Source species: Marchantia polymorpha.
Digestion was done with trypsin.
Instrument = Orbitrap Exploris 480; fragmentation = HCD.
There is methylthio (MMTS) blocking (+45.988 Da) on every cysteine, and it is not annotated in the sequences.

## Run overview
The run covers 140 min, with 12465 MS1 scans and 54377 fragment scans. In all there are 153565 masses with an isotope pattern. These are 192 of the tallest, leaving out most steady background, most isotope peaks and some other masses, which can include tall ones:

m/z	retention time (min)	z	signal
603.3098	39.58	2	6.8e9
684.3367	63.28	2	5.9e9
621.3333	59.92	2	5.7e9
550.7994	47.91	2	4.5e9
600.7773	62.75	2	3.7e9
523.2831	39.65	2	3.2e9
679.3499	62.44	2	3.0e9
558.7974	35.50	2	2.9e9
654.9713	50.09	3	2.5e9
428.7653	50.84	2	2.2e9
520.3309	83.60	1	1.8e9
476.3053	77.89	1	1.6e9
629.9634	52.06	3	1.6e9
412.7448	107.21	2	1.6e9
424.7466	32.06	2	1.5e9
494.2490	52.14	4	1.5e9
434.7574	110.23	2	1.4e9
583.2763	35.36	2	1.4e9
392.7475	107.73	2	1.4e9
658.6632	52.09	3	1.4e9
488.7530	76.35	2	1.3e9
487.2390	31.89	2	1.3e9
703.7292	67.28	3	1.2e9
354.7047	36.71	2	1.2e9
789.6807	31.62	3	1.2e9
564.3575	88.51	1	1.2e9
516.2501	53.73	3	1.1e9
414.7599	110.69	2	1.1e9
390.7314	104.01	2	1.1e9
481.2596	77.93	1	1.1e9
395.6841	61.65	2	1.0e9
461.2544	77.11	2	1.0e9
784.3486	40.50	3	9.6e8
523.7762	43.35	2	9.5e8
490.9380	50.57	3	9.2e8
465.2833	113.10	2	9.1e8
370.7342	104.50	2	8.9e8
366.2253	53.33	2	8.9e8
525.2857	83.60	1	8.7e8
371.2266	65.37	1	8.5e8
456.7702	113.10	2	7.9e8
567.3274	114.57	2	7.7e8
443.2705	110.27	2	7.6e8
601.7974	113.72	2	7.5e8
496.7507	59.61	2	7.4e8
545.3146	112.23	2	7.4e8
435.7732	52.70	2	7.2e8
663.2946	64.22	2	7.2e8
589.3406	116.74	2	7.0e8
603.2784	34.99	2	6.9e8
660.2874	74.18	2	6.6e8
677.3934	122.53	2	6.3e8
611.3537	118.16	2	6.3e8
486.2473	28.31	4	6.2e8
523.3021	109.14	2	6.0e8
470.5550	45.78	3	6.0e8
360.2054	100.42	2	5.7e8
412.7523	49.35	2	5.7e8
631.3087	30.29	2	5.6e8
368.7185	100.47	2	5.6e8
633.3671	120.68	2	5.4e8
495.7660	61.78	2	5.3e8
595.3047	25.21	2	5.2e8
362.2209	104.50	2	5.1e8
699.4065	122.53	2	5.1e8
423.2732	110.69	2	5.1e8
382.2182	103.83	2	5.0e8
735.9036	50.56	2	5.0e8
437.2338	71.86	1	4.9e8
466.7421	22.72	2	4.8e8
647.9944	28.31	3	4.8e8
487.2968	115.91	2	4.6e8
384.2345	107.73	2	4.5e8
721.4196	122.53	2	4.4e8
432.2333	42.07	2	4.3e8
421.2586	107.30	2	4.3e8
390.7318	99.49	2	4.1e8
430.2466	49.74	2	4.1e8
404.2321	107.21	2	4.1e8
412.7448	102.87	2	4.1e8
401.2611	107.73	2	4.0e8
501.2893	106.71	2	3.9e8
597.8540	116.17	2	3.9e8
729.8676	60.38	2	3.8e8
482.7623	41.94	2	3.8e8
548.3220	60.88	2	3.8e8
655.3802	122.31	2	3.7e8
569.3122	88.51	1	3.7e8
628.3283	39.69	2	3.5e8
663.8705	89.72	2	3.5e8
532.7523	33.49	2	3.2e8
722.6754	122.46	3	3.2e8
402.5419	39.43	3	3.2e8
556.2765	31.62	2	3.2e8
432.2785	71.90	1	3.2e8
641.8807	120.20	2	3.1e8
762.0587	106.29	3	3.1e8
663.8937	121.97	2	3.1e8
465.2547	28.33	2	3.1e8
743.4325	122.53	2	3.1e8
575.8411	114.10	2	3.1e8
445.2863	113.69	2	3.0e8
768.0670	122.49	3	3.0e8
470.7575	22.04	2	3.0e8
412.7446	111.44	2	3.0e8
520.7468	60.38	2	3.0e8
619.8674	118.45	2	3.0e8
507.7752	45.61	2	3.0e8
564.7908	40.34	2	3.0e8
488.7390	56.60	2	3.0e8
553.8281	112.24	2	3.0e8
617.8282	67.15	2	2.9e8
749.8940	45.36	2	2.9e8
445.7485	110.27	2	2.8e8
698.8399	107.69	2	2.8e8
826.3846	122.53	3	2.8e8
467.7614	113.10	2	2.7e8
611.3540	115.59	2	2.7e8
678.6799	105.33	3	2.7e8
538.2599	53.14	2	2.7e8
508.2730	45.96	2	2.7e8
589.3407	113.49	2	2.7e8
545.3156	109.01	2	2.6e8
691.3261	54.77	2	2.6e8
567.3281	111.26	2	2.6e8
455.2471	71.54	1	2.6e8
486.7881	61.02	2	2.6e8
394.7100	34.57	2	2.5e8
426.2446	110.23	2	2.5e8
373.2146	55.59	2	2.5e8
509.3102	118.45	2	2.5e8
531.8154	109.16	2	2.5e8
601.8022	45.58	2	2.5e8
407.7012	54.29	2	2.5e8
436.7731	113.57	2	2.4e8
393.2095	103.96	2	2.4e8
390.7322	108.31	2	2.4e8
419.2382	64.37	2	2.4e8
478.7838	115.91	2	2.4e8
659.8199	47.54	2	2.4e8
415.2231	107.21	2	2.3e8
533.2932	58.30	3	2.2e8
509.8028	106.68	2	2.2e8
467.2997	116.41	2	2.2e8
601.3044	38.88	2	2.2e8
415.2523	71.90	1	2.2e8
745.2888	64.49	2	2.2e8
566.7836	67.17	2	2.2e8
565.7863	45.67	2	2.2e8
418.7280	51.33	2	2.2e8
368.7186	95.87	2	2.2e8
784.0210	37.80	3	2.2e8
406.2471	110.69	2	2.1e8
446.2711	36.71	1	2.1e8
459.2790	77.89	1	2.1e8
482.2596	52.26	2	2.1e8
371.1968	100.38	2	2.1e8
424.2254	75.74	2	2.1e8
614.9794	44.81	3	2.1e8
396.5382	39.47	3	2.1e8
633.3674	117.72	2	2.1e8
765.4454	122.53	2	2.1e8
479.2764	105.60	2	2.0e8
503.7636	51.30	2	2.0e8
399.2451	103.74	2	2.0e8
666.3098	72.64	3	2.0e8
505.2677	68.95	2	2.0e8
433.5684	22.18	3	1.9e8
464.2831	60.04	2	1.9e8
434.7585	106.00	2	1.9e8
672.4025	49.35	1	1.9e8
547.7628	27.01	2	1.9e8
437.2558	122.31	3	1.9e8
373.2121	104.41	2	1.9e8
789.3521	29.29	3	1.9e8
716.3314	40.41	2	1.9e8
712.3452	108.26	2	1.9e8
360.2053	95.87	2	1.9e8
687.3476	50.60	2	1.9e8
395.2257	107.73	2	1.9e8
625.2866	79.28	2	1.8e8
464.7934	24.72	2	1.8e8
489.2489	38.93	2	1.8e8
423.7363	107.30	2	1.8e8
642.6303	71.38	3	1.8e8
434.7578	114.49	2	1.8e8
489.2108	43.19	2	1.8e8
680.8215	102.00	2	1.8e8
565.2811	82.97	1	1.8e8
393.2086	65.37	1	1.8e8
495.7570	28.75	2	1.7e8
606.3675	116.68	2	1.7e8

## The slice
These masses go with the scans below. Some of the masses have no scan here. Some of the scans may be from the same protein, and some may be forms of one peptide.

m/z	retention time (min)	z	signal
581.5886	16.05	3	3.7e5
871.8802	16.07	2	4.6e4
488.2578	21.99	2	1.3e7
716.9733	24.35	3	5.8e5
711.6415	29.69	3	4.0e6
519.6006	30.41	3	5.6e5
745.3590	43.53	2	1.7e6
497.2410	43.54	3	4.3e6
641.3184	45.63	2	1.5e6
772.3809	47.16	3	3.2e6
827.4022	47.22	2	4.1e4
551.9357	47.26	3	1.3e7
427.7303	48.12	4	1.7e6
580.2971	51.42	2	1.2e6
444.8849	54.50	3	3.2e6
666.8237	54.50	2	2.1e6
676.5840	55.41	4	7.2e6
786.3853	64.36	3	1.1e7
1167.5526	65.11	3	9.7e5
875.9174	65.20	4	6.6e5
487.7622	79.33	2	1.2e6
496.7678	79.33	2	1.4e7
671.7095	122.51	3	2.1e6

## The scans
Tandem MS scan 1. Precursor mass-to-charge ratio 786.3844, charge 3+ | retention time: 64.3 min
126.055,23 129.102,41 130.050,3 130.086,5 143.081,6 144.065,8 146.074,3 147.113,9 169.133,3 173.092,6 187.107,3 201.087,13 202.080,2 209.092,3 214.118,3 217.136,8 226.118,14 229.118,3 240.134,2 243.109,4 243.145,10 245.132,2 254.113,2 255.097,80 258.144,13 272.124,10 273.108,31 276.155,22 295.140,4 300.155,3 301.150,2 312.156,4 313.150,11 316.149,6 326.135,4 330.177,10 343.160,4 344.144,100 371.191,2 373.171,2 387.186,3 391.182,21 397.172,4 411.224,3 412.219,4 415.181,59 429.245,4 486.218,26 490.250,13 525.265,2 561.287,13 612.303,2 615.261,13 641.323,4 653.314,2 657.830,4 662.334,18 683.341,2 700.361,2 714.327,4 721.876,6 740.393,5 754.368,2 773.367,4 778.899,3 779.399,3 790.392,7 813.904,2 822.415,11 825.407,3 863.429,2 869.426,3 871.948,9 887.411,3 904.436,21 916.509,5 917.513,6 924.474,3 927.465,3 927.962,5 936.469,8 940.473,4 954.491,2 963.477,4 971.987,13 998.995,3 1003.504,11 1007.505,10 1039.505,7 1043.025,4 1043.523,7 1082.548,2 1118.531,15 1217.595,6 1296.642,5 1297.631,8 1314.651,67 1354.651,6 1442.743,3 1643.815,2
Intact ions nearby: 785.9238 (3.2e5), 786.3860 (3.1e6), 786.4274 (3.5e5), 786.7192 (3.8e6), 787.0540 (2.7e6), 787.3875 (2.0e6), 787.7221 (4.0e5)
Candidate: (ac)-TEAAAEVSNKPVDVNQTAVDEK
How sure: 99%
From: Uncharacterized protein (AXG93_163s1270, A0A176VCA7)
Ion assignments: 147.113 -> y1; 276.155 -> y2; 391.182 -> y3; 490.250 -> y4; 561.287 -> y5; 662.334 -> y6; 790.392 -> y7; 904.436 -> y8; 1003.504 -> y9; 1118.531 -> y10; 1217.595 -> y11; 1314.651 -> y12; 657.830 -> y12²⁺; 1442.743 -> y13; 721.876 -> y13²⁺; 778.899 -> y14²⁺; 1643.815 -> y15; 822.415 -> y15²⁺; 871.948 -> y16²⁺; 936.469 -> y17²⁺; 971.987 -> y18²⁺; 1007.505 -> y19²⁺; 1043.025 -> y20²⁺; 144.065 -> b1; 273.108 -> b2; 344.144 -> b3; 415.181 -> b4; 486.218 -> b5; 615.261 -> b6; 714.327 -> b7; 1354.651 -> b13; 129.102 -> y1-H2O; 130.086 -> y1-NH3; 258.144 -> y2-H2O; 373.171 -> y3-H2O; 773.367 -> y7-NH3; 387.186 -> y7-NH3²⁺; 887.411 -> y8-NH3; 1296.642 -> y12-H2O; 1297.631 -> y12-NH3; 813.904 -> y15-NH3²⁺; 863.429 -> y16-NH3²⁺; 927.465 -> y17-H2O²⁺; 927.962 -> y17-NH3²⁺; 963.477 -> y18-NH3²⁺; 998.995 -> y19-NH3²⁺; 255.097 -> b2-H2O; 326.135 -> b3-H2O; 397.172 -> b4-H2O; 316.149 -> a3; 143.081 -> int AA; 173.092 -> int TA; 187.107 -> int VS; 201.087 -> int EA; 202.080 -> int SN; 214.118 -> int VN; 229.118 -> int EV; 243.109 -> int NQ; 243.145 -> int NK; 254.113 -> int EAA-H2O; 272.124 -> int EAA; 300.155 -> int AEV; 301.150 -> int VSN; 312.156 -> int PVD; 330.177 -> int SNK; 343.160 -> int EAAA; 371.191 -> int AAEV; 411.224 -> int PVDV; 429.245 -> int VSNK; 525.265 -> int PVDVN; 779.399 -> y14²⁺ M+1; 1043.523 -> y20²⁺ M+1

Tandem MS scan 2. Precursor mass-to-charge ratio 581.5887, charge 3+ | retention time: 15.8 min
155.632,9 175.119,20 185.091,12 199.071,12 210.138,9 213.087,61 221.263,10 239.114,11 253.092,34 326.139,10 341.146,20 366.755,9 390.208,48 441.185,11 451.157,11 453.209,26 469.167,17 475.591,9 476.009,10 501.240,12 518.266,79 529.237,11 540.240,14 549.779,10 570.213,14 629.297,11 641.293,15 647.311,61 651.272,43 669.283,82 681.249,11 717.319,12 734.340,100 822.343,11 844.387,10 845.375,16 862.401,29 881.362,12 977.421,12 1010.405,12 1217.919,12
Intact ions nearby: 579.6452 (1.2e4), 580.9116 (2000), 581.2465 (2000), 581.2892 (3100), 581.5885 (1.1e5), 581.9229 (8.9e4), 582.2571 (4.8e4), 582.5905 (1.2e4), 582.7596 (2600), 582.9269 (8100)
Candidate: VTHDSEPDQSEQSQR
How sure: 99%
From: Uncharacterized protein (AXG93_163s1270, A0A176VCA7)
Ion assignments: 175.119 -> y1; 390.208 -> y3; 518.266 -> y4; 647.311 -> y5; 734.340 -> y6; 862.401 -> y7; 977.421 -> y8; 822.343 -> y14²⁺; 453.209 -> b4; 540.240 -> b5; 669.283 -> b6; 881.362 -> b8; 441.185 -> b8²⁺; 501.240 -> y4-NH3; 629.297 -> y5-H2O; 717.319 -> y6-NH3; 844.387 -> y7-H2O; 845.375 -> y7-NH3; 651.272 -> b6-H2O; 326.139 -> b6-H2O²⁺; 641.293 -> a6; 185.091 -> int PD-CO; 213.087 -> int PD; 239.114 -> int TH; 253.092 -> int HD; 341.146 -> int PDQ; 469.167 -> int HDSE

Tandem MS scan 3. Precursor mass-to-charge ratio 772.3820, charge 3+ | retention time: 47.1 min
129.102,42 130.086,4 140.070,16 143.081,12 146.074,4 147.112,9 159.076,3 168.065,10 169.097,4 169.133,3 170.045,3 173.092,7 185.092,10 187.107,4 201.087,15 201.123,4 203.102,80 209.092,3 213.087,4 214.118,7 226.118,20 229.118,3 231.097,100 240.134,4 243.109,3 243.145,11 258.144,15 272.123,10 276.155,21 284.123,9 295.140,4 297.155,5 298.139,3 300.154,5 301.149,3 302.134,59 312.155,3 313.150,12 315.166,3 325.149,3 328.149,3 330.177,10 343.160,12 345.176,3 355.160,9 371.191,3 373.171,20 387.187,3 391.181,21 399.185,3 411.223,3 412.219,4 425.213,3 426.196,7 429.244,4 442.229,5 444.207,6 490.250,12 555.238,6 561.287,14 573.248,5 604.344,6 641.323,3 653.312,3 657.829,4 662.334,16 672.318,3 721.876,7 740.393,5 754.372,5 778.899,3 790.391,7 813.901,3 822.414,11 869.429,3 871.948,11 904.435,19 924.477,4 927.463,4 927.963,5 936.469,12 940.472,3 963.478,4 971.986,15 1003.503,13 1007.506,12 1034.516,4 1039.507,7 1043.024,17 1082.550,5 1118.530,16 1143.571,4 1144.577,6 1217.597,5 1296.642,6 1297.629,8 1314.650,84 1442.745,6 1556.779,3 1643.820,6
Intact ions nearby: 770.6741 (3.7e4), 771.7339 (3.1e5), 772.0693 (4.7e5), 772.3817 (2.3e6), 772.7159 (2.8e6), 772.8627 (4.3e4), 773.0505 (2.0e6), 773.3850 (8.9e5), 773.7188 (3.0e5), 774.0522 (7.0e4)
Relative to scan 1, the neutral mass is about 42.01 Da lighter. The peaks in common include that scan's y14²⁺, y15, y15²⁺, y16²⁺, y17²⁺, y18²⁺, y19²⁺ and y20²⁺. Shifted by that mass: that scan's b2 to 231.097, b3 to 302.134, b4 to 373.171, b5 to 444.207, b6 to 573.248.
Candidate: TEAAAEVSNKPVDVNQTAVDEK
How sure: 99%
From: Uncharacterized protein (AXG93_163s1270, A0A176VCA7)
Ion assignments: 147.112 -> y1; 276.155 -> y2; 391.181 -> y3; 490.250 -> y4; 561.287 -> y5; 662.334 -> y6; 790.391 -> y7; 904.435 -> y8; 1003.503 -> y9; 1118.530 -> y10; 1217.597 -> y11; 1314.650 -> y12; 657.829 -> y12²⁺; 1442.745 -> y13; 721.876 -> y13²⁺; 1556.779 -> y14; 778.899 -> y14²⁺; 1643.820 -> y15; 822.414 -> y15²⁺; 871.948 -> y16²⁺; 936.469 -> y17²⁺; 971.986 -> y18²⁺; 1007.506 -> y19²⁺; 1043.024 -> y20²⁺; 231.097 -> b2; 302.134 -> b3; 373.171 -> b4; 444.207 -> b5; 573.248 -> b6; 672.318 -> b7; 129.102 -> y1-H2O; 130.086 -> y1-NH3; 258.144 -> y2-H2O; 387.187 -> y7-NH3²⁺; 1296.642 -> y12-H2O; 1297.629 -> y12-NH3; 813.901 -> y15-NH3²⁺; 927.463 -> y17-H2O²⁺; 927.963 -> y17-NH3²⁺; 963.478 -> y18-NH3²⁺; 1034.516 -> y20-NH3²⁺; 213.087 -> b2-H2O; 284.123 -> b3-H2O; 355.160 -> b4-H2O; 426.196 -> b5-H2O; 555.238 -> b6-H2O; 754.372 -> b15-H2O²⁺; 203.102 -> a2; 345.176 -> a4; 143.081 -> int AA; 169.097 -> int VS-H2O; 173.092 -> int TA; 187.107 -> int VS; 201.087 -> int EA; 201.123 -> int EV-CO; 214.118 -> int VN; 229.118 -> int EV; 243.109 -> int NQ; 243.145 -> int NK; 272.123 -> int EAA; 300.154 -> int AEV; 301.149 -> int VSN; 312.155 -> int PVD; 330.177 -> int SNK; 343.160 -> int EAAA; 371.191 -> int AAEV; 411.223 -> int PVDV; 429.244 -> int VSNK

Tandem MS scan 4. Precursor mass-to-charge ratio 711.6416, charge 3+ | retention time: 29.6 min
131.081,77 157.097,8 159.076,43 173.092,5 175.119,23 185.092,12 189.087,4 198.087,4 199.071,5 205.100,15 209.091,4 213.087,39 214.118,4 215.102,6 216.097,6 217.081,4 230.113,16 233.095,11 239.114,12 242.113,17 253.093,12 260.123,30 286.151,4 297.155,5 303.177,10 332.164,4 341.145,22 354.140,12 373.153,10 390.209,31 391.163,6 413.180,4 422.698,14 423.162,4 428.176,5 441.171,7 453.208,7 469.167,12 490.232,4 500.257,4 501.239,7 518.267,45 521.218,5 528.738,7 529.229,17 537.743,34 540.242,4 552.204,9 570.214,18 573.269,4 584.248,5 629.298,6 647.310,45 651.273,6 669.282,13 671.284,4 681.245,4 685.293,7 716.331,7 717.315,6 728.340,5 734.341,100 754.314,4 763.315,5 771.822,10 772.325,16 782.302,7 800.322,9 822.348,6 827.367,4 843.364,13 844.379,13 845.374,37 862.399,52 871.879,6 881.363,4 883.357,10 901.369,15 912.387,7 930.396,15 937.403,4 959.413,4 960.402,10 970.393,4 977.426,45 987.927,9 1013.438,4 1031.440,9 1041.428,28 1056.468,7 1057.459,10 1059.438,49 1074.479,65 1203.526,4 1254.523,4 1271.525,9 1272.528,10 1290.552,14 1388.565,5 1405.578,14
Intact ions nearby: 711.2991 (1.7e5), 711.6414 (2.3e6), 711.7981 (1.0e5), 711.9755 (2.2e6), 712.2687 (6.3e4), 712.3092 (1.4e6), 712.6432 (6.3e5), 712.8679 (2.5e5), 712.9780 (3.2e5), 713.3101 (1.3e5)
Relative to scan 2, this peptide measures about 390.16 Da heavier. Recurring here: that scan's y1, y3, y4, y5, y6, y7, y8 and y14²⁺. Shifted by that mass: that scan's b4 to 843.364 (b8 here), b5 to 930.396 (b9 here), b6 to 1059.438 (b10 here), b8 to 1271.525 (b12 here).
Candidate: SATMVTHDSEPDQSEQSQR
How sure: 99%
From: Uncharacterized protein (AXG93_163s1270, A0A176VCA7)
Ion assignments: 175.119 -> y1; 303.177 -> y2; 390.209 -> y3; 518.267 -> y4; 647.310 -> y5; 734.341 -> y6; 862.399 -> y7; 977.426 -> y8; 1074.479 -> y9; 537.743 -> y9²⁺; 1203.526 -> y10; 1290.552 -> y11; 1405.578 -> y12; 771.822 -> y13²⁺; 822.348 -> y14²⁺; 871.879 -> y15²⁺; 937.403 -> y16²⁺; 987.927 -> y17²⁺; 159.076 -> b2; 260.123 -> b3; 391.163 -> b4; 490.232 -> b5; 728.340 -> b7; 843.364 -> b8; 930.396 -> b9; 1059.438 -> b10; 1271.525 -> b12; 286.151 -> y2-NH3; 500.257 -> y4-H2O; 501.239 -> y4-NH3; 629.298 -> y5-H2O; 716.331 -> y6-H2O; 717.315 -> y6-NH3; 845.374 -> y7-NH3; 422.698 -> y7-H2O²⁺; 959.413 -> y8-H2O; 960.402 -> y8-NH3; 1056.468 -> y9-H2O; 1057.459 -> y9-NH3; 528.738 -> y9-H2O²⁺; 529.229 -> y9-NH3²⁺; 1388.565 -> y12-NH3; 763.315 -> y13-NH3²⁺; 242.113 -> b3-H2O; 373.153 -> b4-H2O; 573.269 -> b6-H2O; 413.180 -> b8-H2O²⁺; 912.387 -> b9-H2O; 1041.428 -> b10-H2O; 521.218 -> b10-H2O²⁺; 131.081 -> a2; 1031.440 -> a10; 173.092 -> int AT; 185.092 -> int PD-CO; 189.087 -> int SE-CO; 198.087 -> int QS-H2O; 199.071 -> int SE-H2O; 205.100 -> int TM-CO; 213.087 -> int PD; 216.097 -> int QS; 217.081 -> int SE; 233.095 -> int TM; 239.114 -> int TH; 253.093 -> int HD; 332.164 -> int TMV; 341.145 -> int PDQ; 354.140 -> int THD; 428.176 -> int PDQS; 441.171 -> int THDS; 453.208 -> int VTHD; 469.167 -> int HDSE; 772.325 -> y13²⁺ M+1; 1272.528 -> b12 M+1

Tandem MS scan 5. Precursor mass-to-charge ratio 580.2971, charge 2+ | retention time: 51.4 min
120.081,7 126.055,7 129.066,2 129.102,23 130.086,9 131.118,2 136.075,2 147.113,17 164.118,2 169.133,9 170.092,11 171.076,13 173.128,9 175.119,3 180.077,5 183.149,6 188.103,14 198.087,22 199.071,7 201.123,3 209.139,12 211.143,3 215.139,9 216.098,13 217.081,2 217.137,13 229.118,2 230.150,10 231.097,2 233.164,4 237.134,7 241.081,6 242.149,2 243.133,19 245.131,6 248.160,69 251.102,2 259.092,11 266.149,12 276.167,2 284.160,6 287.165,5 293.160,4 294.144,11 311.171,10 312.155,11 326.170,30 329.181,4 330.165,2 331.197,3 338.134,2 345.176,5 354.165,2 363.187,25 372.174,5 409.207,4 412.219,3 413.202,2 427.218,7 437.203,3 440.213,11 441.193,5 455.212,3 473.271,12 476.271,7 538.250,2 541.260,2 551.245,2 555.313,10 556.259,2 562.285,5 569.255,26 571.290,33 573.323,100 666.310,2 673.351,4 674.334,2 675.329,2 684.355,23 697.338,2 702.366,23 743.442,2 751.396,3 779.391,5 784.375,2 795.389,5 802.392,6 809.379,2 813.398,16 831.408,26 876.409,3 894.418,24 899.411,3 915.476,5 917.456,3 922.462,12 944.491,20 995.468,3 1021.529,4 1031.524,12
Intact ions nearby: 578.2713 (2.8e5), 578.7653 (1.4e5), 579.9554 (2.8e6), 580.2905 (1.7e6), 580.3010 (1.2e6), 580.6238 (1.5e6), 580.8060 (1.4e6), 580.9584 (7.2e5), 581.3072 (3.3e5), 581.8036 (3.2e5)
Candidate: QSLEEPLDTK
How sure: 99%
From: Uncharacterized protein (AXG93_163s1270, A0A176VCA7)
Ion assignments: 147.113 -> y1; 248.160 -> y2; 363.187 -> y3; 476.271 -> y4; 573.323 -> y5; 287.165 -> y5²⁺; 702.366 -> y6; 831.408 -> y7; 944.491 -> y8; 1031.524 -> y9; 216.098 -> b2; 329.181 -> b3; 129.102 -> y1-H2O; 130.086 -> y1-NH3; 230.150 -> y2-H2O; 345.176 -> y3-H2O; 555.313 -> y5-H2O; 684.355 -> y6-H2O; 813.398 -> y7-H2O; 198.087 -> b2-H2O; 199.071 -> b2-NH3; 311.171 -> b3-H2O; 312.155 -> b3-NH3; 440.213 -> b4-H2O; 441.193 -> b4-NH3; 569.255 -> b5-H2O; 666.310 -> b6-H2O; 779.391 -> b7-H2O; 894.418 -> b8-H2O; 995.468 -> b9-H2O; 188.103 -> a2; 571.290 -> parent-H2O²⁺; 173.128 -> int SL-CO; 183.149 -> int PL-CO; 201.123 -> int SL; 211.143 -> int PL; 215.139 -> int LE-CO; 217.081 -> int DT; 229.118 -> int LD; 231.097 -> int EE-CO; 241.081 -> int EE-H2O; 243.133 -> int LE; 259.092 -> int EE; 326.170 -> int PLD; 330.165 -> int SLE; 354.165 -> int LEE-H2O; 372.174 -> int LEE; 427.218 -> int PLDT; 455.212 -> int EPLD

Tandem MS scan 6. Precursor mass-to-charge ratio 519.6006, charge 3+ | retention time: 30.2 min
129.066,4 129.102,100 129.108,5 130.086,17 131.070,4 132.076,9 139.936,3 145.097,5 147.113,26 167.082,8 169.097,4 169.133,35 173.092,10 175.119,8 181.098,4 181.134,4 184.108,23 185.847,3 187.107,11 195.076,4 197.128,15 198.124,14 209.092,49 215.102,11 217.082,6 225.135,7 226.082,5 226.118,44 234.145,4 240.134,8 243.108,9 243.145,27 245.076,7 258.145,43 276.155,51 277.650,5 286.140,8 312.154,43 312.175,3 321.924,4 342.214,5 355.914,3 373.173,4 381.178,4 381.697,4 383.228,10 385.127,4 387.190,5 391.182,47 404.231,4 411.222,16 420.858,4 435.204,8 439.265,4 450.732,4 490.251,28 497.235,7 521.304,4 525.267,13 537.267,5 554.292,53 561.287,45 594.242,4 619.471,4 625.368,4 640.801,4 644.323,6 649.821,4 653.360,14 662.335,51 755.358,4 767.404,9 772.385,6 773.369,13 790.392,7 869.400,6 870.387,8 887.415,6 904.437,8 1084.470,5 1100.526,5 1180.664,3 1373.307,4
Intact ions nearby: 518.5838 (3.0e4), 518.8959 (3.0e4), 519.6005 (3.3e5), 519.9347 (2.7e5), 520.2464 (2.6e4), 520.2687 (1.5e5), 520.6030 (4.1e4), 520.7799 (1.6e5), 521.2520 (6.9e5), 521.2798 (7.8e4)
Compared with scan 3, this peptide measures about 758.34 Da lighter. Shared peaks include scan 3's y1, y2, y3, y4, y5, y6, y7 and y8.
Candidate: NKPVDVNQTAVDEK
How sure: 99%
From: Uncharacterized protein (AXG93_163s1270, A0A176VCA7)
Ion assignments: 147.113 -> y1; 276.155 -> y2; 391.182 -> y3; 490.251 -> y4; 561.287 -> y5; 662.335 -> y6; 790.392 -> y7; 904.437 -> y8; 243.145 -> b2; 439.265 -> b4; 554.292 -> b5; 277.650 -> b5²⁺; 653.360 -> b6; 767.404 -> b7; 129.102 -> y1-H2O; 130.086 -> y1-NH3; 258.145 -> y2-H2O; 373.173 -> y3-H2O; 644.323 -> y6-H2O; 772.385 -> y7-H2O; 773.369 -> y7-NH3; 387.190 -> y7-NH3²⁺; 887.415 -> y8-NH3; 1100.526 -> y10-H2O; 225.135 -> b2-H2O; 226.118 -> b2-NH3; 537.267 -> b5-NH3; 525.267 -> b10-H2O²⁺; 625.368 -> a6; 145.097 -> int TA-CO; 169.133 -> int PV-CO; 173.092 -> int TA; 187.107 -> int VD-CO; 197.128 -> int PV; 215.102 -> int VD; 217.082 -> int DE-CO; 243.108 -> int NQ; 245.076 -> int DE; 286.140 -> int AVD; 312.154 -> int PVD; 411.222 -> int PVDV

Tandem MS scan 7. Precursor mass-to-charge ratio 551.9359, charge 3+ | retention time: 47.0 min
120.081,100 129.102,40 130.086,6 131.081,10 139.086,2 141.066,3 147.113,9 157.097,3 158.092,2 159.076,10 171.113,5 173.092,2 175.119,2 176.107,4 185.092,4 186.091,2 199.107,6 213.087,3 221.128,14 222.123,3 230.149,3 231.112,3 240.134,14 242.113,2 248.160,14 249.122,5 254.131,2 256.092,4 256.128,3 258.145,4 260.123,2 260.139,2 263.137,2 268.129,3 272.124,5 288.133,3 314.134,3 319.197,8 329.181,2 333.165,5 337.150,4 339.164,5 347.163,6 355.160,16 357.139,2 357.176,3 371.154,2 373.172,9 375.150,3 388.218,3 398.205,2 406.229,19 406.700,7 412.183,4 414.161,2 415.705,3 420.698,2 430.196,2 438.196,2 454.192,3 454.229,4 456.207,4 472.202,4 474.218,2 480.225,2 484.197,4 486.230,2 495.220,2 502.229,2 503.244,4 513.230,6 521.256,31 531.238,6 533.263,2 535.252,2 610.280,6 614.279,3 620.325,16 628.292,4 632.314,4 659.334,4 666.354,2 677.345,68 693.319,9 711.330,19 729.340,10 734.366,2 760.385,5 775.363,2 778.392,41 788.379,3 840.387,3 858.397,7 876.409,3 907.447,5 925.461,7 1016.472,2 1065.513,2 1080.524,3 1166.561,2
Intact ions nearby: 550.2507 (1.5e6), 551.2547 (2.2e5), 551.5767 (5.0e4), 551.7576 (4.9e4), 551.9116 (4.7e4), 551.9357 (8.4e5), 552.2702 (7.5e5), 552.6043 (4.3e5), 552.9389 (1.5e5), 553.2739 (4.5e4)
Candidate: EKDPTGTFTGVDSATK
How sure: 99%
From: Uncharacterized protein (AXG93_163s1270, A0A176VCA7)
Ion assignments: 147.113 -> y1; 248.160 -> y2; 319.197 -> y3; 406.229 -> y4; 521.256 -> y5; 620.325 -> y6; 677.345 -> y7; 778.392 -> y8; 925.461 -> y9; 258.145 -> b2; 373.172 -> b3; 628.292 -> b6; 729.340 -> b7; 876.409 -> b8; 129.102 -> y1-H2O; 130.086 -> y1-NH3; 388.218 -> y4-H2O; 503.244 -> y5-H2O; 659.334 -> y7-H2O; 760.385 -> y8-H2O; 907.447 -> y9-H2O; 454.229 -> y9-H2O²⁺; 1065.513 -> y11-H2O; 533.263 -> y11-H2O²⁺; 1166.561 -> y12-H2O; 632.314 -> y13-H2O²⁺; 240.134 -> b2-H2O; 355.160 -> b3-H2O; 610.280 -> b6-H2O; 711.330 -> b7-H2O; 858.397 -> b8-H2O; 430.196 -> b8-NH3²⁺; 480.225 -> b9-H2O²⁺; 1016.472 -> b10-H2O; 230.149 -> a2; 131.081 -> int TG-CO; 141.066 -> int TG-H2O; 157.097 -> int GV; 159.076 -> int TG; 171.113 -> int PT-CO; 173.092 -> int AT; 185.092 -> int DP-CO; 199.107 -> int PT; 213.087 -> int DP; 221.128 -> int TF-CO; 231.112 -> int TF-H2O; 242.113 -> int TGT-H2O; 249.122 -> int TF; 256.128 -> int PTG; 260.123 -> int TGT; 272.124 -> int GVD; 314.134 -> int DPT; 357.176 -> int PTGT; 371.154 -> int DPTG; 375.150 -> int DSAT; 120.081 -> imm(F)

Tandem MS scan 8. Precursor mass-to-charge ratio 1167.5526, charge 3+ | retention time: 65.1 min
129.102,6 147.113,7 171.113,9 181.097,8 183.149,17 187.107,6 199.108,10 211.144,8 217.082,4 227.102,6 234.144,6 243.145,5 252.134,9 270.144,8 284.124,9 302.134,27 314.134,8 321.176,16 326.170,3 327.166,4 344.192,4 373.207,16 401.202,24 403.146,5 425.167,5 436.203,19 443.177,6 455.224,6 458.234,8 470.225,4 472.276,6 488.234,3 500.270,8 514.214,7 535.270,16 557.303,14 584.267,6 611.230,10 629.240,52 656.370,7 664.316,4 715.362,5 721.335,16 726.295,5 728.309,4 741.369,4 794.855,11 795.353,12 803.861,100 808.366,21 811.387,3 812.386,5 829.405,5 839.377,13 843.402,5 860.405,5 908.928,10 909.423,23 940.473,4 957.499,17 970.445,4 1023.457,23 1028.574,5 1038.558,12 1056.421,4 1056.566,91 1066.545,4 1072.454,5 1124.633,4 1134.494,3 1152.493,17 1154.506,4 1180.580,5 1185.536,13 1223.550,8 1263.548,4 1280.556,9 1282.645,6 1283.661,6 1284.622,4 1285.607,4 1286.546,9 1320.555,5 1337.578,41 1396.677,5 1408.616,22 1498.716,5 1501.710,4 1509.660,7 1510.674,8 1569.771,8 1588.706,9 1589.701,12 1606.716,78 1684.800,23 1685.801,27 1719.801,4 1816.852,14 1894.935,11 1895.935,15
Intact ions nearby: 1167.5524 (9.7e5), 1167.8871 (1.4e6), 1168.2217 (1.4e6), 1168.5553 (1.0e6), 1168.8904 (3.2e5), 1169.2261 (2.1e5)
Candidate: VSDVVSQNKVPESEADPLPTAGQENTSGEVDSSK
How sure: 99%
From: Uncharacterized protein (AXG93_163s1270, A0A176VCA7)
Ion assignments: 147.113 -> y1; 234.144 -> y2; 321.176 -> y3; 436.203 -> y4; 535.270 -> y5; 664.316 -> y6; 721.335 -> y7; 808.366 -> y8; 909.423 -> y9; 1023.457 -> y10; 1152.493 -> y11; 1280.556 -> y12; 1337.578 -> y13; 1408.616 -> y14; 1509.660 -> y15; 1606.716 -> y16; 803.861 -> y16²⁺; 1719.801 -> y17; 860.405 -> y17²⁺; 1816.852 -> y18; 908.928 -> y18²⁺; 187.107 -> b2; 302.134 -> b3; 401.202 -> b4; 500.270 -> b5; 715.362 -> b7; 829.405 -> b8; 957.499 -> b9; 1056.566 -> b10; 1569.771 -> b15; 1684.800 -> b16; 1894.935 -> b18; 129.102 -> y1-H2O; 1134.494 -> y11-H2O; 1320.555 -> y13-NH3; 1588.706 -> y16-H2O; 1589.701 -> y16-NH3; 794.855 -> y16-H2O²⁺; 795.353 -> y16-NH3²⁺; 284.124 -> b3-H2O; 811.387 -> b8-H2O; 940.473 -> b9-NH3; 1038.558 -> b10-H2O; 373.207 -> a4; 472.276 -> a5; 1028.574 -> a10; 171.113 -> int PT-CO; 181.097 -> int PT-H2O; 183.149 -> int PL-CO; 199.108 -> int PT; 211.144 -> int PL; 217.082 -> int ES; 227.102 -> int PE; 243.145 -> int NK; 252.134 -> int PTA-H2O; 270.144 -> int PTA; 314.134 -> int PES; 326.170 -> int VPE; 327.166 -> int PTAG; 403.146 -> int SEAD; 443.177 -> int PESE; 455.224 -> int PTAGQ; 458.234 -> int SQNK; 514.214 -> int PESEA; 584.267 -> int PTAGQE; 629.240 -> int PESEAD; 1510.674 -> y15 M+1; 1685.801 -> b16 M+1; 1895.935 -> b18 M+1

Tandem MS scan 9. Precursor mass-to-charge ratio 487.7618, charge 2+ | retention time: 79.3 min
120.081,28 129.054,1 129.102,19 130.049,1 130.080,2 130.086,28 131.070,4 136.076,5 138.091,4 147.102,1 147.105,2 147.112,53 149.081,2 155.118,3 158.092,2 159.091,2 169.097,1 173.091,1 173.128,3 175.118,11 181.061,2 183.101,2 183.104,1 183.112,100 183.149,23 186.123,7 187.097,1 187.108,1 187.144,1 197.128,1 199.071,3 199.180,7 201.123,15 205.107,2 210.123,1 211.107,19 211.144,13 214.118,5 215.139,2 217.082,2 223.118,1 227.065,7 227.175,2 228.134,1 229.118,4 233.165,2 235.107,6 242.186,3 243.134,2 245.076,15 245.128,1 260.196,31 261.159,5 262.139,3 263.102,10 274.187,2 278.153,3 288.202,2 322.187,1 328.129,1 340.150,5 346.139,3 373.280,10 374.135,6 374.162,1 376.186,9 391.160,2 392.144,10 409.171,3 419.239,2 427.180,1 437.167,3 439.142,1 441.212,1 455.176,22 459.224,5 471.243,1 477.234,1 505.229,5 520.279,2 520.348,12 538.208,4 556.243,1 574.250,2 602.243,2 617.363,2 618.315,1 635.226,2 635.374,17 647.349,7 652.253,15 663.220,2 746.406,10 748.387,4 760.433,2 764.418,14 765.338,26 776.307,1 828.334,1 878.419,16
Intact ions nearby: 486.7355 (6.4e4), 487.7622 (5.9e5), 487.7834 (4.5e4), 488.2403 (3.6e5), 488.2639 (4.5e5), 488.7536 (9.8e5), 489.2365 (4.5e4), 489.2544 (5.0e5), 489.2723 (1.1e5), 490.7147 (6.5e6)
Candidate: E(-h2o)VEDFLIK
How sure: 50%
Next best: EVE(-h2o)DFLIK (prob. 35%)
The doubt is over which residue is modified.
From: Uncharacterized protein (AXG93_163s1270, A0A176VCA7)
Ion assignments under the best match: 147.112 -> y1; 260.196 -> y2; 373.280 -> y3; 520.348 -> y4; 635.374 -> y5; 764.418 -> y6; 211.107 -> b2; 340.150 -> b3; 455.176 -> b4; 602.243 -> b5; 129.102 -> y1-H2O; 130.086 -> y1-NH3; 242.186 -> y2-H2O; 617.363 -> y5-H2O; 746.406 -> y6-H2O; 437.167 -> b4-H2O; 183.112 -> a2; 427.180 -> a4; 574.250 -> a5; 199.180 -> int LI-CO; 201.123 -> int VE-CO; 217.082 -> int ED-CO; 227.065 -> int ED-H2O; 227.175 -> int LI; 229.118 -> int VE; 233.165 -> int FL-CO; 235.107 -> int DF-CO; 245.076 -> int ED; 261.159 -> int FL; 263.102 -> int DF; 374.135 -> int EDF-H2O; 376.186 -> int DFL; 392.144 -> int EDF; 505.229 -> int EDFL; 120.081 -> imm(F)

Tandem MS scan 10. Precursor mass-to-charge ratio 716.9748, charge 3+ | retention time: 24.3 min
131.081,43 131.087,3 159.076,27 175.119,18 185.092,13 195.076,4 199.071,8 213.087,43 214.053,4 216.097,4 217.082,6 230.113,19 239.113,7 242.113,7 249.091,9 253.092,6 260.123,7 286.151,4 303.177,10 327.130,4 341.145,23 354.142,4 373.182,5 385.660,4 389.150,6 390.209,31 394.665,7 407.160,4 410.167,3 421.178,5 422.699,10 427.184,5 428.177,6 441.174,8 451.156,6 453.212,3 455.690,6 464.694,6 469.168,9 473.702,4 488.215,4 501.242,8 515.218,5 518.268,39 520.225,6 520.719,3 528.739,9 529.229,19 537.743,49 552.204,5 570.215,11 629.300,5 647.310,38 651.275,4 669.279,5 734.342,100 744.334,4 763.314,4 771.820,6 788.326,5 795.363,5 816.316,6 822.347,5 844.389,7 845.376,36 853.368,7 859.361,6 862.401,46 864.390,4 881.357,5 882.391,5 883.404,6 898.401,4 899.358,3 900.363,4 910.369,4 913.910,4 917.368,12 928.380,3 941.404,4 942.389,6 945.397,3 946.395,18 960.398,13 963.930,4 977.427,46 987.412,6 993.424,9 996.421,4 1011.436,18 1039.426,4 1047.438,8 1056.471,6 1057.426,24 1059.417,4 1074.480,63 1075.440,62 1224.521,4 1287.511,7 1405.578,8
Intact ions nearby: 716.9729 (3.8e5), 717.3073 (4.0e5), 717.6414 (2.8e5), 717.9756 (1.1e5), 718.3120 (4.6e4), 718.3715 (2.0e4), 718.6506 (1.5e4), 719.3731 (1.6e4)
Relative to scan 4, the neutral mass is about 16.00 Da heavier. Shared peaks include that scan's y6, y7, y8, y9, y9²⁺, y12, y13²⁺ and y14²⁺. Moved by the same mass: scan 4's b4 to 407.160, b7 to 744.334, b8 to 859.361, b9 to 946.395, b10 to 1075.440.
Candidate: SATM(ox)VTHDSEPDQSEQSQR
How sure: 99%
From: Uncharacterized protein (AXG93_163s1270, A0A176VCA7)
Ion assignments: 175.119 -> y1; 303.177 -> y2; 390.209 -> y3; 518.268 -> y4; 647.310 -> y5; 734.342 -> y6; 862.401 -> y7; 977.427 -> y8; 1074.480 -> y9; 537.743 -> y9²⁺; 1405.578 -> y12; 771.820 -> y13²⁺; 822.347 -> y14²⁺; 945.397 -> y16²⁺; 159.076 -> b2; 260.123 -> b3; 407.160 -> b4; 744.334 -> b7; 859.361 -> b8; 946.395 -> b9; 473.702 -> b9²⁺; 1075.440 -> b10; 1287.511 -> b12; 286.151 -> y2-NH3; 373.182 -> y3-NH3; 501.242 -> y4-NH3; 629.300 -> y5-H2O; 844.389 -> y7-H2O; 845.376 -> y7-NH3; 422.699 -> y7-H2O²⁺; 960.398 -> y8-NH3; 1056.471 -> y9-H2O; 528.739 -> y9-H2O²⁺; 529.229 -> y9-NH3²⁺; 763.314 -> y13-NH3²⁺; 987.412 -> y17-NH3²⁺; 242.113 -> b3-H2O; 389.150 -> b4-H2O; 488.215 -> b5-H2O; 795.363 -> b8-CH4SO; 421.178 -> b8-H2O²⁺; 882.391 -> b9-CH4SO; 928.380 -> b9-H2O; 464.694 -> b9-H2O²⁺; 1011.436 -> b10-CH4SO; 1057.426 -> b10-H2O; 131.081 -> a2; 1047.438 -> a10; 185.092 -> int PD-CO; 199.071 -> int SE-H2O; 213.087 -> int PD; 216.097 -> int QS; 217.082 -> int SE; 239.113 -> int TH; 249.091 -> int TM(ox); 253.092 -> int HD; 341.145 -> int PDQ; 354.142 -> int THD; 428.177 -> int PDQS; 441.174 -> int THDS; 453.212 -> int VTHD; 469.168 -> int HDSE

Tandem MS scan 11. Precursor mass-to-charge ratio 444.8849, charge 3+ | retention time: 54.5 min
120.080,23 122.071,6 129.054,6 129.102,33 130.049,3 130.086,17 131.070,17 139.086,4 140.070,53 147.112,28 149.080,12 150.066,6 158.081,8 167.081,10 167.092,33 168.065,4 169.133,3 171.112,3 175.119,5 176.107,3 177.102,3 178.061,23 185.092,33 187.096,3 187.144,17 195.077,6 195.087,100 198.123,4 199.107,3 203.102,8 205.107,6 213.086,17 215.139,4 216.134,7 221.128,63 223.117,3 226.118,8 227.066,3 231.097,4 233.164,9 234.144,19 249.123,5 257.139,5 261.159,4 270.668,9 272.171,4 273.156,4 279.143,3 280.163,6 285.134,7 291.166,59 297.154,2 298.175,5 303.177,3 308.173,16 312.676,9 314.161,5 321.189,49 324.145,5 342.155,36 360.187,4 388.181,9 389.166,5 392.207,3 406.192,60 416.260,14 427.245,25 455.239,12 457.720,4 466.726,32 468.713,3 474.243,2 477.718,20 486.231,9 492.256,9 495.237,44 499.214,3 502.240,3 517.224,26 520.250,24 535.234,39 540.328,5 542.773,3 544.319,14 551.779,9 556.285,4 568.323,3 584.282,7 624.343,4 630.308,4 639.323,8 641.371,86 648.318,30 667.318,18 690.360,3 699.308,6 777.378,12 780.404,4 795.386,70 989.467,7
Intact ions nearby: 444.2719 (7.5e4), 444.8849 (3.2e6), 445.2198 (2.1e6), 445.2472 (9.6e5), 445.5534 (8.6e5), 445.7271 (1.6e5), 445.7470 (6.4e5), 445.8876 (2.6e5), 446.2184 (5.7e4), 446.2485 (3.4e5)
Candidate: ETIGHFIEN(deam)GSK
How sure: 99%
From: Uncharacterized protein (AXG93_163s1270, A0A176VCA7)
Ion assignments: 147.112 -> y1; 234.144 -> y2; 291.166 -> y3; 406.192 -> y4; 535.234 -> y5; 648.318 -> y6; 795.386 -> y7; 466.726 -> y8²⁺; 989.467 -> y9; 495.237 -> y9²⁺; 551.779 -> y10²⁺; 231.097 -> b2; 129.102 -> y1-H2O; 130.086 -> y1-NH3; 216.134 -> y2-H2O; 273.156 -> y3-H2O; 388.181 -> y4-H2O; 389.166 -> y4-NH3; 195.087 -> y4-NH3²⁺; 517.224 -> y5-H2O; 630.308 -> y6-H2O; 777.378 -> y7-H2O; 457.720 -> y8-H2O²⁺; 486.231 -> y9-H2O²⁺; 542.773 -> y10-H2O²⁺; 213.086 -> b2-H2O; 520.250 -> b5-H2O; 667.318 -> b6-H2O; 780.404 -> b7-H2O; 203.102 -> a2; 171.112 -> int IG; 187.144 -> int TI-CO; 215.139 -> int TI; 233.164 -> int FI-CO; 257.139 -> int HF-CO; 261.159 -> int FI; 285.134 -> int HF; 308.173 -> int IGH; 342.155 -> int GHF; 455.239 -> int IGHF; 120.080 -> imm(F)

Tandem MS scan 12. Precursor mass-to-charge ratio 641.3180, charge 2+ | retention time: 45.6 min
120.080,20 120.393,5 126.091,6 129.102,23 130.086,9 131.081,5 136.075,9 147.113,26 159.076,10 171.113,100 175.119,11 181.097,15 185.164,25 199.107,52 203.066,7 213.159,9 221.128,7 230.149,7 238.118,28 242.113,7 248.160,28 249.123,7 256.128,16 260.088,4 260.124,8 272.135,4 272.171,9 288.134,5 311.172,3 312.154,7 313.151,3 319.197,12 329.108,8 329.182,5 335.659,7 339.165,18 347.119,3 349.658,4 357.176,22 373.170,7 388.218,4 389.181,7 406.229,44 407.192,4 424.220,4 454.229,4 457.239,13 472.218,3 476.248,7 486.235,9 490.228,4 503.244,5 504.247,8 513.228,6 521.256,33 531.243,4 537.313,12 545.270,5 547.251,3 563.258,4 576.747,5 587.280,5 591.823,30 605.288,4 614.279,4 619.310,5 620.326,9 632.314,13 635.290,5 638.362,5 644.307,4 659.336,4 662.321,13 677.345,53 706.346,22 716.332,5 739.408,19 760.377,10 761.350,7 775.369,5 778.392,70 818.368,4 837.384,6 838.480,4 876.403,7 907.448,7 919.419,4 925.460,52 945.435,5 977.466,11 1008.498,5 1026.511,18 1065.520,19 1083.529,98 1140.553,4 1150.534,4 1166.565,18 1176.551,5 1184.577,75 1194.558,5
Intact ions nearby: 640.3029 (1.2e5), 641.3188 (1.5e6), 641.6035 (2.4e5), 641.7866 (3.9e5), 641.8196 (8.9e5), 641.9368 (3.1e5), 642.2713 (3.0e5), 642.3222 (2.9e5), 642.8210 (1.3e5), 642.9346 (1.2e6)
Against scan 7, the neutral mass is about 372.16 Da lighter. Recurring here: that scan's y2, y3, y4, y5, y6, y7, y8 and y9. Shifted by that mass: that scan's b6 to 256.128 (b3 here), b7 to 357.176 (b4 here), b8 to 504.247 (b5 here).
Candidate: PTGTFTGVDSATK
How sure: 99%
From: Uncharacterized protein (AXG93_163s1270, A0A176VCA7)
Ion assignments: 147.113 -> y1; 248.160 -> y2; 319.197 -> y3; 406.229 -> y4; 521.256 -> y5; 620.326 -> y6; 677.345 -> y7; 778.392 -> y8; 925.460 -> y9; 1026.511 -> y10; 1083.529 -> y11; 1184.577 -> y12; 199.107 -> b2; 256.128 -> b3; 357.176 -> b4; 504.247 -> b5; 605.288 -> b6; 876.403 -> b9; 129.102 -> y1-H2O; 130.086 -> y1-NH3; 230.149 -> y2-H2O; 388.218 -> y4-H2O; 503.244 -> y5-H2O; 659.336 -> y7-H2O; 760.377 -> y8-H2O; 907.448 -> y9-H2O; 454.229 -> y9-H2O²⁺; 1008.498 -> y10-H2O; 1065.520 -> y11-H2O; 1166.565 -> y12-H2O; 181.097 -> b2-H2O; 238.118 -> b3-H2O; 339.165 -> b4-H2O; 486.235 -> b5-H2O; 587.280 -> b6-H2O; 644.307 -> b7-H2O; 945.435 -> b10-H2O; 171.113 -> a2; 329.182 -> a4; 476.248 -> a5; 632.314 -> parent-H2O²⁺; 131.081 -> int TG-CO; 159.076 -> int TG; 203.066 -> int DS; 221.128 -> int TF-CO; 242.113 -> int TGT-H2O; 249.123 -> int TF; 260.124 -> int TGT; 373.170 -> int TGVD; 407.192 -> int TGTF; 120.080 -> imm(F)

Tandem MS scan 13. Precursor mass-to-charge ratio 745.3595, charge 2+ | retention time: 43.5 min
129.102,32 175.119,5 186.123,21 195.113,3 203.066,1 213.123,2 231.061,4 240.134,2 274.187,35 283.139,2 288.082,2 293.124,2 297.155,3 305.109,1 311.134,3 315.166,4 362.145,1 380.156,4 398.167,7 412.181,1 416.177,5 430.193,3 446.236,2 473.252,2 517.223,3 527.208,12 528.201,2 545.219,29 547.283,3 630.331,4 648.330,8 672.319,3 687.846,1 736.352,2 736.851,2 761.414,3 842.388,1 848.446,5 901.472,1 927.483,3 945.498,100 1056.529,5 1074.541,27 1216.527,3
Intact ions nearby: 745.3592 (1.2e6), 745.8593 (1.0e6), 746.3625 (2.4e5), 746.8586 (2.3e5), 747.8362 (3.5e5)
Candidate: DDGKEPSLTTGDVR
How sure: 99%
From: Uncharacterized protein (AXG93_163s1270, A0A176VCA7)
Ion assignments: 175.119 -> y1; 274.187 -> y2; 446.236 -> y4; 547.283 -> y5; 648.330 -> y6; 761.414 -> y7; 848.446 -> y8; 945.498 -> y9; 473.252 -> y9²⁺; 1074.541 -> y10; 630.331 -> y12²⁺; 687.846 -> y13²⁺; 231.061 -> b2; 288.082 -> b3; 416.177 -> b4; 545.219 -> b5; 842.388 -> b8; 1216.527 -> b12; 927.483 -> y9-H2O; 1056.529 -> y10-H2O; 398.167 -> b4-H2O; 527.208 -> b5-H2O; 203.066 -> a2; 517.223 -> a5; 736.352 -> parent-H2O²⁺; 736.851 -> parent-NH3²⁺; 186.123 -> int GK; 297.155 -> int GKE-H2O; 315.166 -> int GKE; 430.193 -> int DGKE

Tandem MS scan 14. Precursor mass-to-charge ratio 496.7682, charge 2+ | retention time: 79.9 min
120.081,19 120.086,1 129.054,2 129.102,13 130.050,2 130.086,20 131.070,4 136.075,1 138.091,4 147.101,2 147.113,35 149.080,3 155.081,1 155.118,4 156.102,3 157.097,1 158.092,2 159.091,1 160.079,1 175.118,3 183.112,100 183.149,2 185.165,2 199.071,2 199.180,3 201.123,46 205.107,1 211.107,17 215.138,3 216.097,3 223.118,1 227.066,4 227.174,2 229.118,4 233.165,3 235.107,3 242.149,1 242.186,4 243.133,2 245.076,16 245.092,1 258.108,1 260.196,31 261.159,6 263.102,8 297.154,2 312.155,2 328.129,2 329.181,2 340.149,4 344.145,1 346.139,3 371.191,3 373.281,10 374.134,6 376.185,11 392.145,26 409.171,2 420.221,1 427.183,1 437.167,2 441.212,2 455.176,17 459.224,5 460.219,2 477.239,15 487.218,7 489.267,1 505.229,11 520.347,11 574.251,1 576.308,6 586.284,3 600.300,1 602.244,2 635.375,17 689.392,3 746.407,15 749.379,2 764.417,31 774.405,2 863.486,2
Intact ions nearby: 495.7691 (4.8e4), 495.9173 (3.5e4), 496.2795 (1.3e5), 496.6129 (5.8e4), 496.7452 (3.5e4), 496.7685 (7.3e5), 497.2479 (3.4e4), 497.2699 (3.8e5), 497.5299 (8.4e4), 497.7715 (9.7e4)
Candidate: EVEDFLIK
How sure: 99%
From: Uncharacterized protein (AXG93_163s1270, A0A176VCA7)
Ion assignments: 147.113 -> y1; 260.196 -> y2; 373.281 -> y3; 520.347 -> y4; 635.375 -> y5; 764.417 -> y6; 863.486 -> y7; 229.118 -> b2; 129.102 -> y1-H2O; 130.086 -> y1-NH3; 242.186 -> y2-H2O; 746.407 -> y6-H2O; 211.107 -> b2-H2O; 340.149 -> b3-H2O; 455.176 -> b4-H2O; 602.244 -> b5-H2O; 201.123 -> a2; 199.180 -> int LI-CO; 227.066 -> int ED-H2O; 227.174 -> int LI; 233.165 -> int FL-CO; 235.107 -> int DF-CO; 245.076 -> int ED; 261.159 -> int FL; 263.102 -> int DF; 344.145 -> int VED; 374.134 -> int EDF-H2O; 376.185 -> int DFL; 392.145 -> int EDF; 489.267 -> int DFLI; 505.229 -> int EDFL; 120.081 -> imm(F)

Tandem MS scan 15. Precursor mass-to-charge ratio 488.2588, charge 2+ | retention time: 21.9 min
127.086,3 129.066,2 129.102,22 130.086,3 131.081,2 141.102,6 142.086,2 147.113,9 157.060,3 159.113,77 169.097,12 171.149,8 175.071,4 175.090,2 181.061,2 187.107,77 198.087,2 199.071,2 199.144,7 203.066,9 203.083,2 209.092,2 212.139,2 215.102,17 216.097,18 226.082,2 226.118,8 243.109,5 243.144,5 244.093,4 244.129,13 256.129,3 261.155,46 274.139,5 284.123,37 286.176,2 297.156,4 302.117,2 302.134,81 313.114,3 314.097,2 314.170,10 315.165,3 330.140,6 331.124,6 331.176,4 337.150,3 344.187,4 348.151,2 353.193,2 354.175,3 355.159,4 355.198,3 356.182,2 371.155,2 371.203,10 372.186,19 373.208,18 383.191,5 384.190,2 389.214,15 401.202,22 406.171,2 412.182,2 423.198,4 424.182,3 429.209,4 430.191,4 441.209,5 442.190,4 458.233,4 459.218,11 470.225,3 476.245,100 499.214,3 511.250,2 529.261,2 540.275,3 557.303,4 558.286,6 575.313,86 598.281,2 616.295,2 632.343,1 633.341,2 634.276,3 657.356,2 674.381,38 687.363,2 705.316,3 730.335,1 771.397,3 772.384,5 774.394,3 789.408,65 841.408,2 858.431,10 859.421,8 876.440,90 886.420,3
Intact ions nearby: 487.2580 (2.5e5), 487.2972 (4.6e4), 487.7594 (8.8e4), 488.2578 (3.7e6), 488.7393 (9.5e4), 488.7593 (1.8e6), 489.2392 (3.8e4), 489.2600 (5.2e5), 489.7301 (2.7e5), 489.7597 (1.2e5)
Against scan 8, the neutral mass is about 2525.13 Da lighter. The peaks in common include scan 8's b2, b3, b4 and y1.
Candidate: VSDVVSQNK
How sure: 99%
From: Uncharacterized protein (AXG93_163s1270, A0A176VCA7)
Ion assignments: 147.113 -> y1; 261.155 -> y2; 389.214 -> y3; 476.245 -> y4; 575.313 -> y5; 674.381 -> y6; 789.408 -> y7; 876.440 -> y8; 187.107 -> b2; 302.134 -> b3; 401.202 -> b4; 129.102 -> y1-H2O; 130.086 -> y1-NH3; 243.144 -> y2-H2O; 244.129 -> y2-NH3; 371.203 -> y3-H2O; 372.186 -> y3-NH3; 458.233 -> y4-H2O; 459.218 -> y4-NH3; 557.303 -> y5-H2O; 558.286 -> y5-NH3; 657.356 -> y6-NH3; 771.397 -> y7-H2O; 772.384 -> y7-NH3; 858.431 -> y8-H2O; 859.421 -> y8-NH3; 169.097 -> b2-H2O; 284.123 -> b3-H2O; 383.191 -> b4-H2O; 159.113 -> a2; 274.139 -> a3; 373.208 -> a4; 171.149 -> int VV-CO; 175.071 -> int SD-CO; 198.087 -> int SQ-H2O; 199.144 -> int VV; 203.066 -> int SD; 215.102 -> int DV; 216.097 -> int SQ; 243.109 -> int QN; 286.176 -> int VVS; 297.156 -> int VSQ-H2O; 314.170 -> int DVV; 315.165 -> int VSQ; 330.140 -> int SQN; 429.209 -> int VSQN

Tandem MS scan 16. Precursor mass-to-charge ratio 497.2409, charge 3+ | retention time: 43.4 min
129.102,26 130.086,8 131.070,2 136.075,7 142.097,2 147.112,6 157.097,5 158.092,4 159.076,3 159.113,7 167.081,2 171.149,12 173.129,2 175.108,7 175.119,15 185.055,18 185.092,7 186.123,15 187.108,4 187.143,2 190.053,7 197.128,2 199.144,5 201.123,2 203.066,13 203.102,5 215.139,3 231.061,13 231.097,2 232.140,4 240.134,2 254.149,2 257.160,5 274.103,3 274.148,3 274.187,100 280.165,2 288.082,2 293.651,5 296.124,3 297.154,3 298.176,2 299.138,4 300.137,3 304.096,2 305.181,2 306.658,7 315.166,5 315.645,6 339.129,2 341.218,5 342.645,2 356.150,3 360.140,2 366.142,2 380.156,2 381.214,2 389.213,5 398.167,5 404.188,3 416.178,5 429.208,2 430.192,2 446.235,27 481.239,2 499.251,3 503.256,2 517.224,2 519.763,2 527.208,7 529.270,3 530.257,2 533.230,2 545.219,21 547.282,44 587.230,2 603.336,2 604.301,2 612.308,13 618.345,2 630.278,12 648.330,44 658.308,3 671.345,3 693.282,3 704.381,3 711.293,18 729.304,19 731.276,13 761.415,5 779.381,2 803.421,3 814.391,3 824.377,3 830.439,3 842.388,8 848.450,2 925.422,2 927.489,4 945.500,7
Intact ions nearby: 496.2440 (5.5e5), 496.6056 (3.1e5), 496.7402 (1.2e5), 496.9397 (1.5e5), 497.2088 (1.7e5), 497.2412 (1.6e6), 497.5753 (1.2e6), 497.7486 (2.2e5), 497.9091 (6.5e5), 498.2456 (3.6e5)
Same neutral mass as scan 13, at another charge and at about the same time. Shared peaks include that scan's y1, y2, y4, y5, y6, y7, y8 and y9.
Candidate: DDGKEPSLTTGDVR
How sure: 99%
From: Uncharacterized protein (AXG93_163s1270, A0A176VCA7)
Ion assignments: 175.119 -> y1; 274.187 -> y2; 389.213 -> y3; 446.235 -> y4; 547.282 -> y5; 274.148 -> y5²⁺; 648.330 -> y6; 761.415 -> y7; 381.214 -> y7²⁺; 848.450 -> y8; 945.500 -> y9; 231.061 -> b2; 288.082 -> b3; 416.178 -> b4; 545.219 -> b5; 729.304 -> b7; 842.388 -> b8; 658.308 -> b13²⁺; 158.092 -> y1-NH3; 257.160 -> y2-NH3; 429.208 -> y4-NH3; 529.270 -> y5-H2O; 530.257 -> y5-NH3; 830.439 -> y8-H2O; 927.489 -> y9-H2O; 398.167 -> b4-H2O; 527.208 -> b5-H2O; 711.293 -> b7-H2O; 356.150 -> b7-H2O²⁺; 824.377 -> b8-H2O; 925.422 -> b9-H2O; 203.066 -> a2; 517.224 -> a5; 814.391 -> a8; 157.097 -> int PS-CO; 159.076 -> int TG; 167.081 -> int PS-H2O; 173.129 -> int SL-CO; 175.108 -> int TT-CO; 185.092 -> int PS; 186.123 -> int GK; 187.143 -> int LT-CO; 197.128 -> int LT-H2O; 201.123 -> int SL; 203.102 -> int TT; 215.139 -> int LT; 274.103 -> int TGD; 280.165 -> int PSL-H2O; 297.154 -> int GKE-H2O; 298.176 -> int PSL; 315.166 -> int GKE; 430.192 -> int DGKE

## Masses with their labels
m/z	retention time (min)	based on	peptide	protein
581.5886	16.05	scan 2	VTHDSEPDQSEQSQR	Uncharacterized protein (A0A176VCA7)
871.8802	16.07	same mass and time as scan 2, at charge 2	VTHDSEPDQSEQSQR	Uncharacterized protein (A0A176VCA7)
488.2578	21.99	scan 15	VSDVVSQNK	Uncharacterized protein (A0A176VCA7)
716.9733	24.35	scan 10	SATM(ox)VTHDSEPDQSEQSQR	Uncharacterized protein (A0A176VCA7)
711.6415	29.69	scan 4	SATMVTHDSEPDQSEQSQR	Uncharacterized protein (A0A176VCA7)
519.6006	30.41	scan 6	NKPVDVNQTAVDEK	Uncharacterized protein (A0A176VCA7)
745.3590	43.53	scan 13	DDGKEPSLTTGDVR	Uncharacterized protein (A0A176VCA7)
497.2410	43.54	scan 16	DDGKEPSLTTGDVR	Uncharacterized protein (A0A176VCA7)
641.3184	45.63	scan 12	PTGTFTGVDSATK	Uncharacterized protein (A0A176VCA7)
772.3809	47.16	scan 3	TEAAAEVSNKPVDVNQTAVDEK	Uncharacterized protein (A0A176VCA7)
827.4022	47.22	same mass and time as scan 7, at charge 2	EKDPTGTFTGVDSATK	Uncharacterized protein (A0A176VCA7)
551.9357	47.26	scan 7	EKDPTGTFTGVDSATK	Uncharacterized protein (A0A176VCA7)
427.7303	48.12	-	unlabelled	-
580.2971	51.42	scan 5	QSLEEPLDTK	Uncharacterized protein (A0A176VCA7)
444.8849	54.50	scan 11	ETIGHFIEN(deam)GSK	Uncharacterized protein (A0A176VCA7)
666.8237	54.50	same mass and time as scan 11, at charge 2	ETIGHFIEN(deam)GSK	Uncharacterized protein (A0A176VCA7)
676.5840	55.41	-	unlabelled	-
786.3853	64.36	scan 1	(ac)-TEAAAEVSNKPVDVNQTAVDEK	Uncharacterized protein (A0A176VCA7)
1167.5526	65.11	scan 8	VSDVVSQNKVPESEADPLPTAGQENTSGEVDSSK	Uncharacterized protein (A0A176VCA7)
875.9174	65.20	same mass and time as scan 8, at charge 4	VSDVVSQNKVPESEADPLPTAGQENTSGEVDSSK	Uncharacterized protein (A0A176VCA7)
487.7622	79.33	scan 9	E(-h2o)VEDFLIK (site uncertain)	Uncharacterized protein (A0A176VCA7)
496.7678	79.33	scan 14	EVEDFLIK	Uncharacterized protein (A0A176VCA7)
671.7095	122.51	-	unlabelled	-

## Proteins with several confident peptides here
- Scans 1, 2, 3, 4, 5, 6, 7, 8, 9, 10, 11, 12, 13, 14, 15 and 16: 12 peptides of Uncharacterized protein (AXG93_163s1270, A0A176VCA7). These scans cover residues 34-63, 76-87, 99-128, 141-169 and 226-259 of its 1384 residues.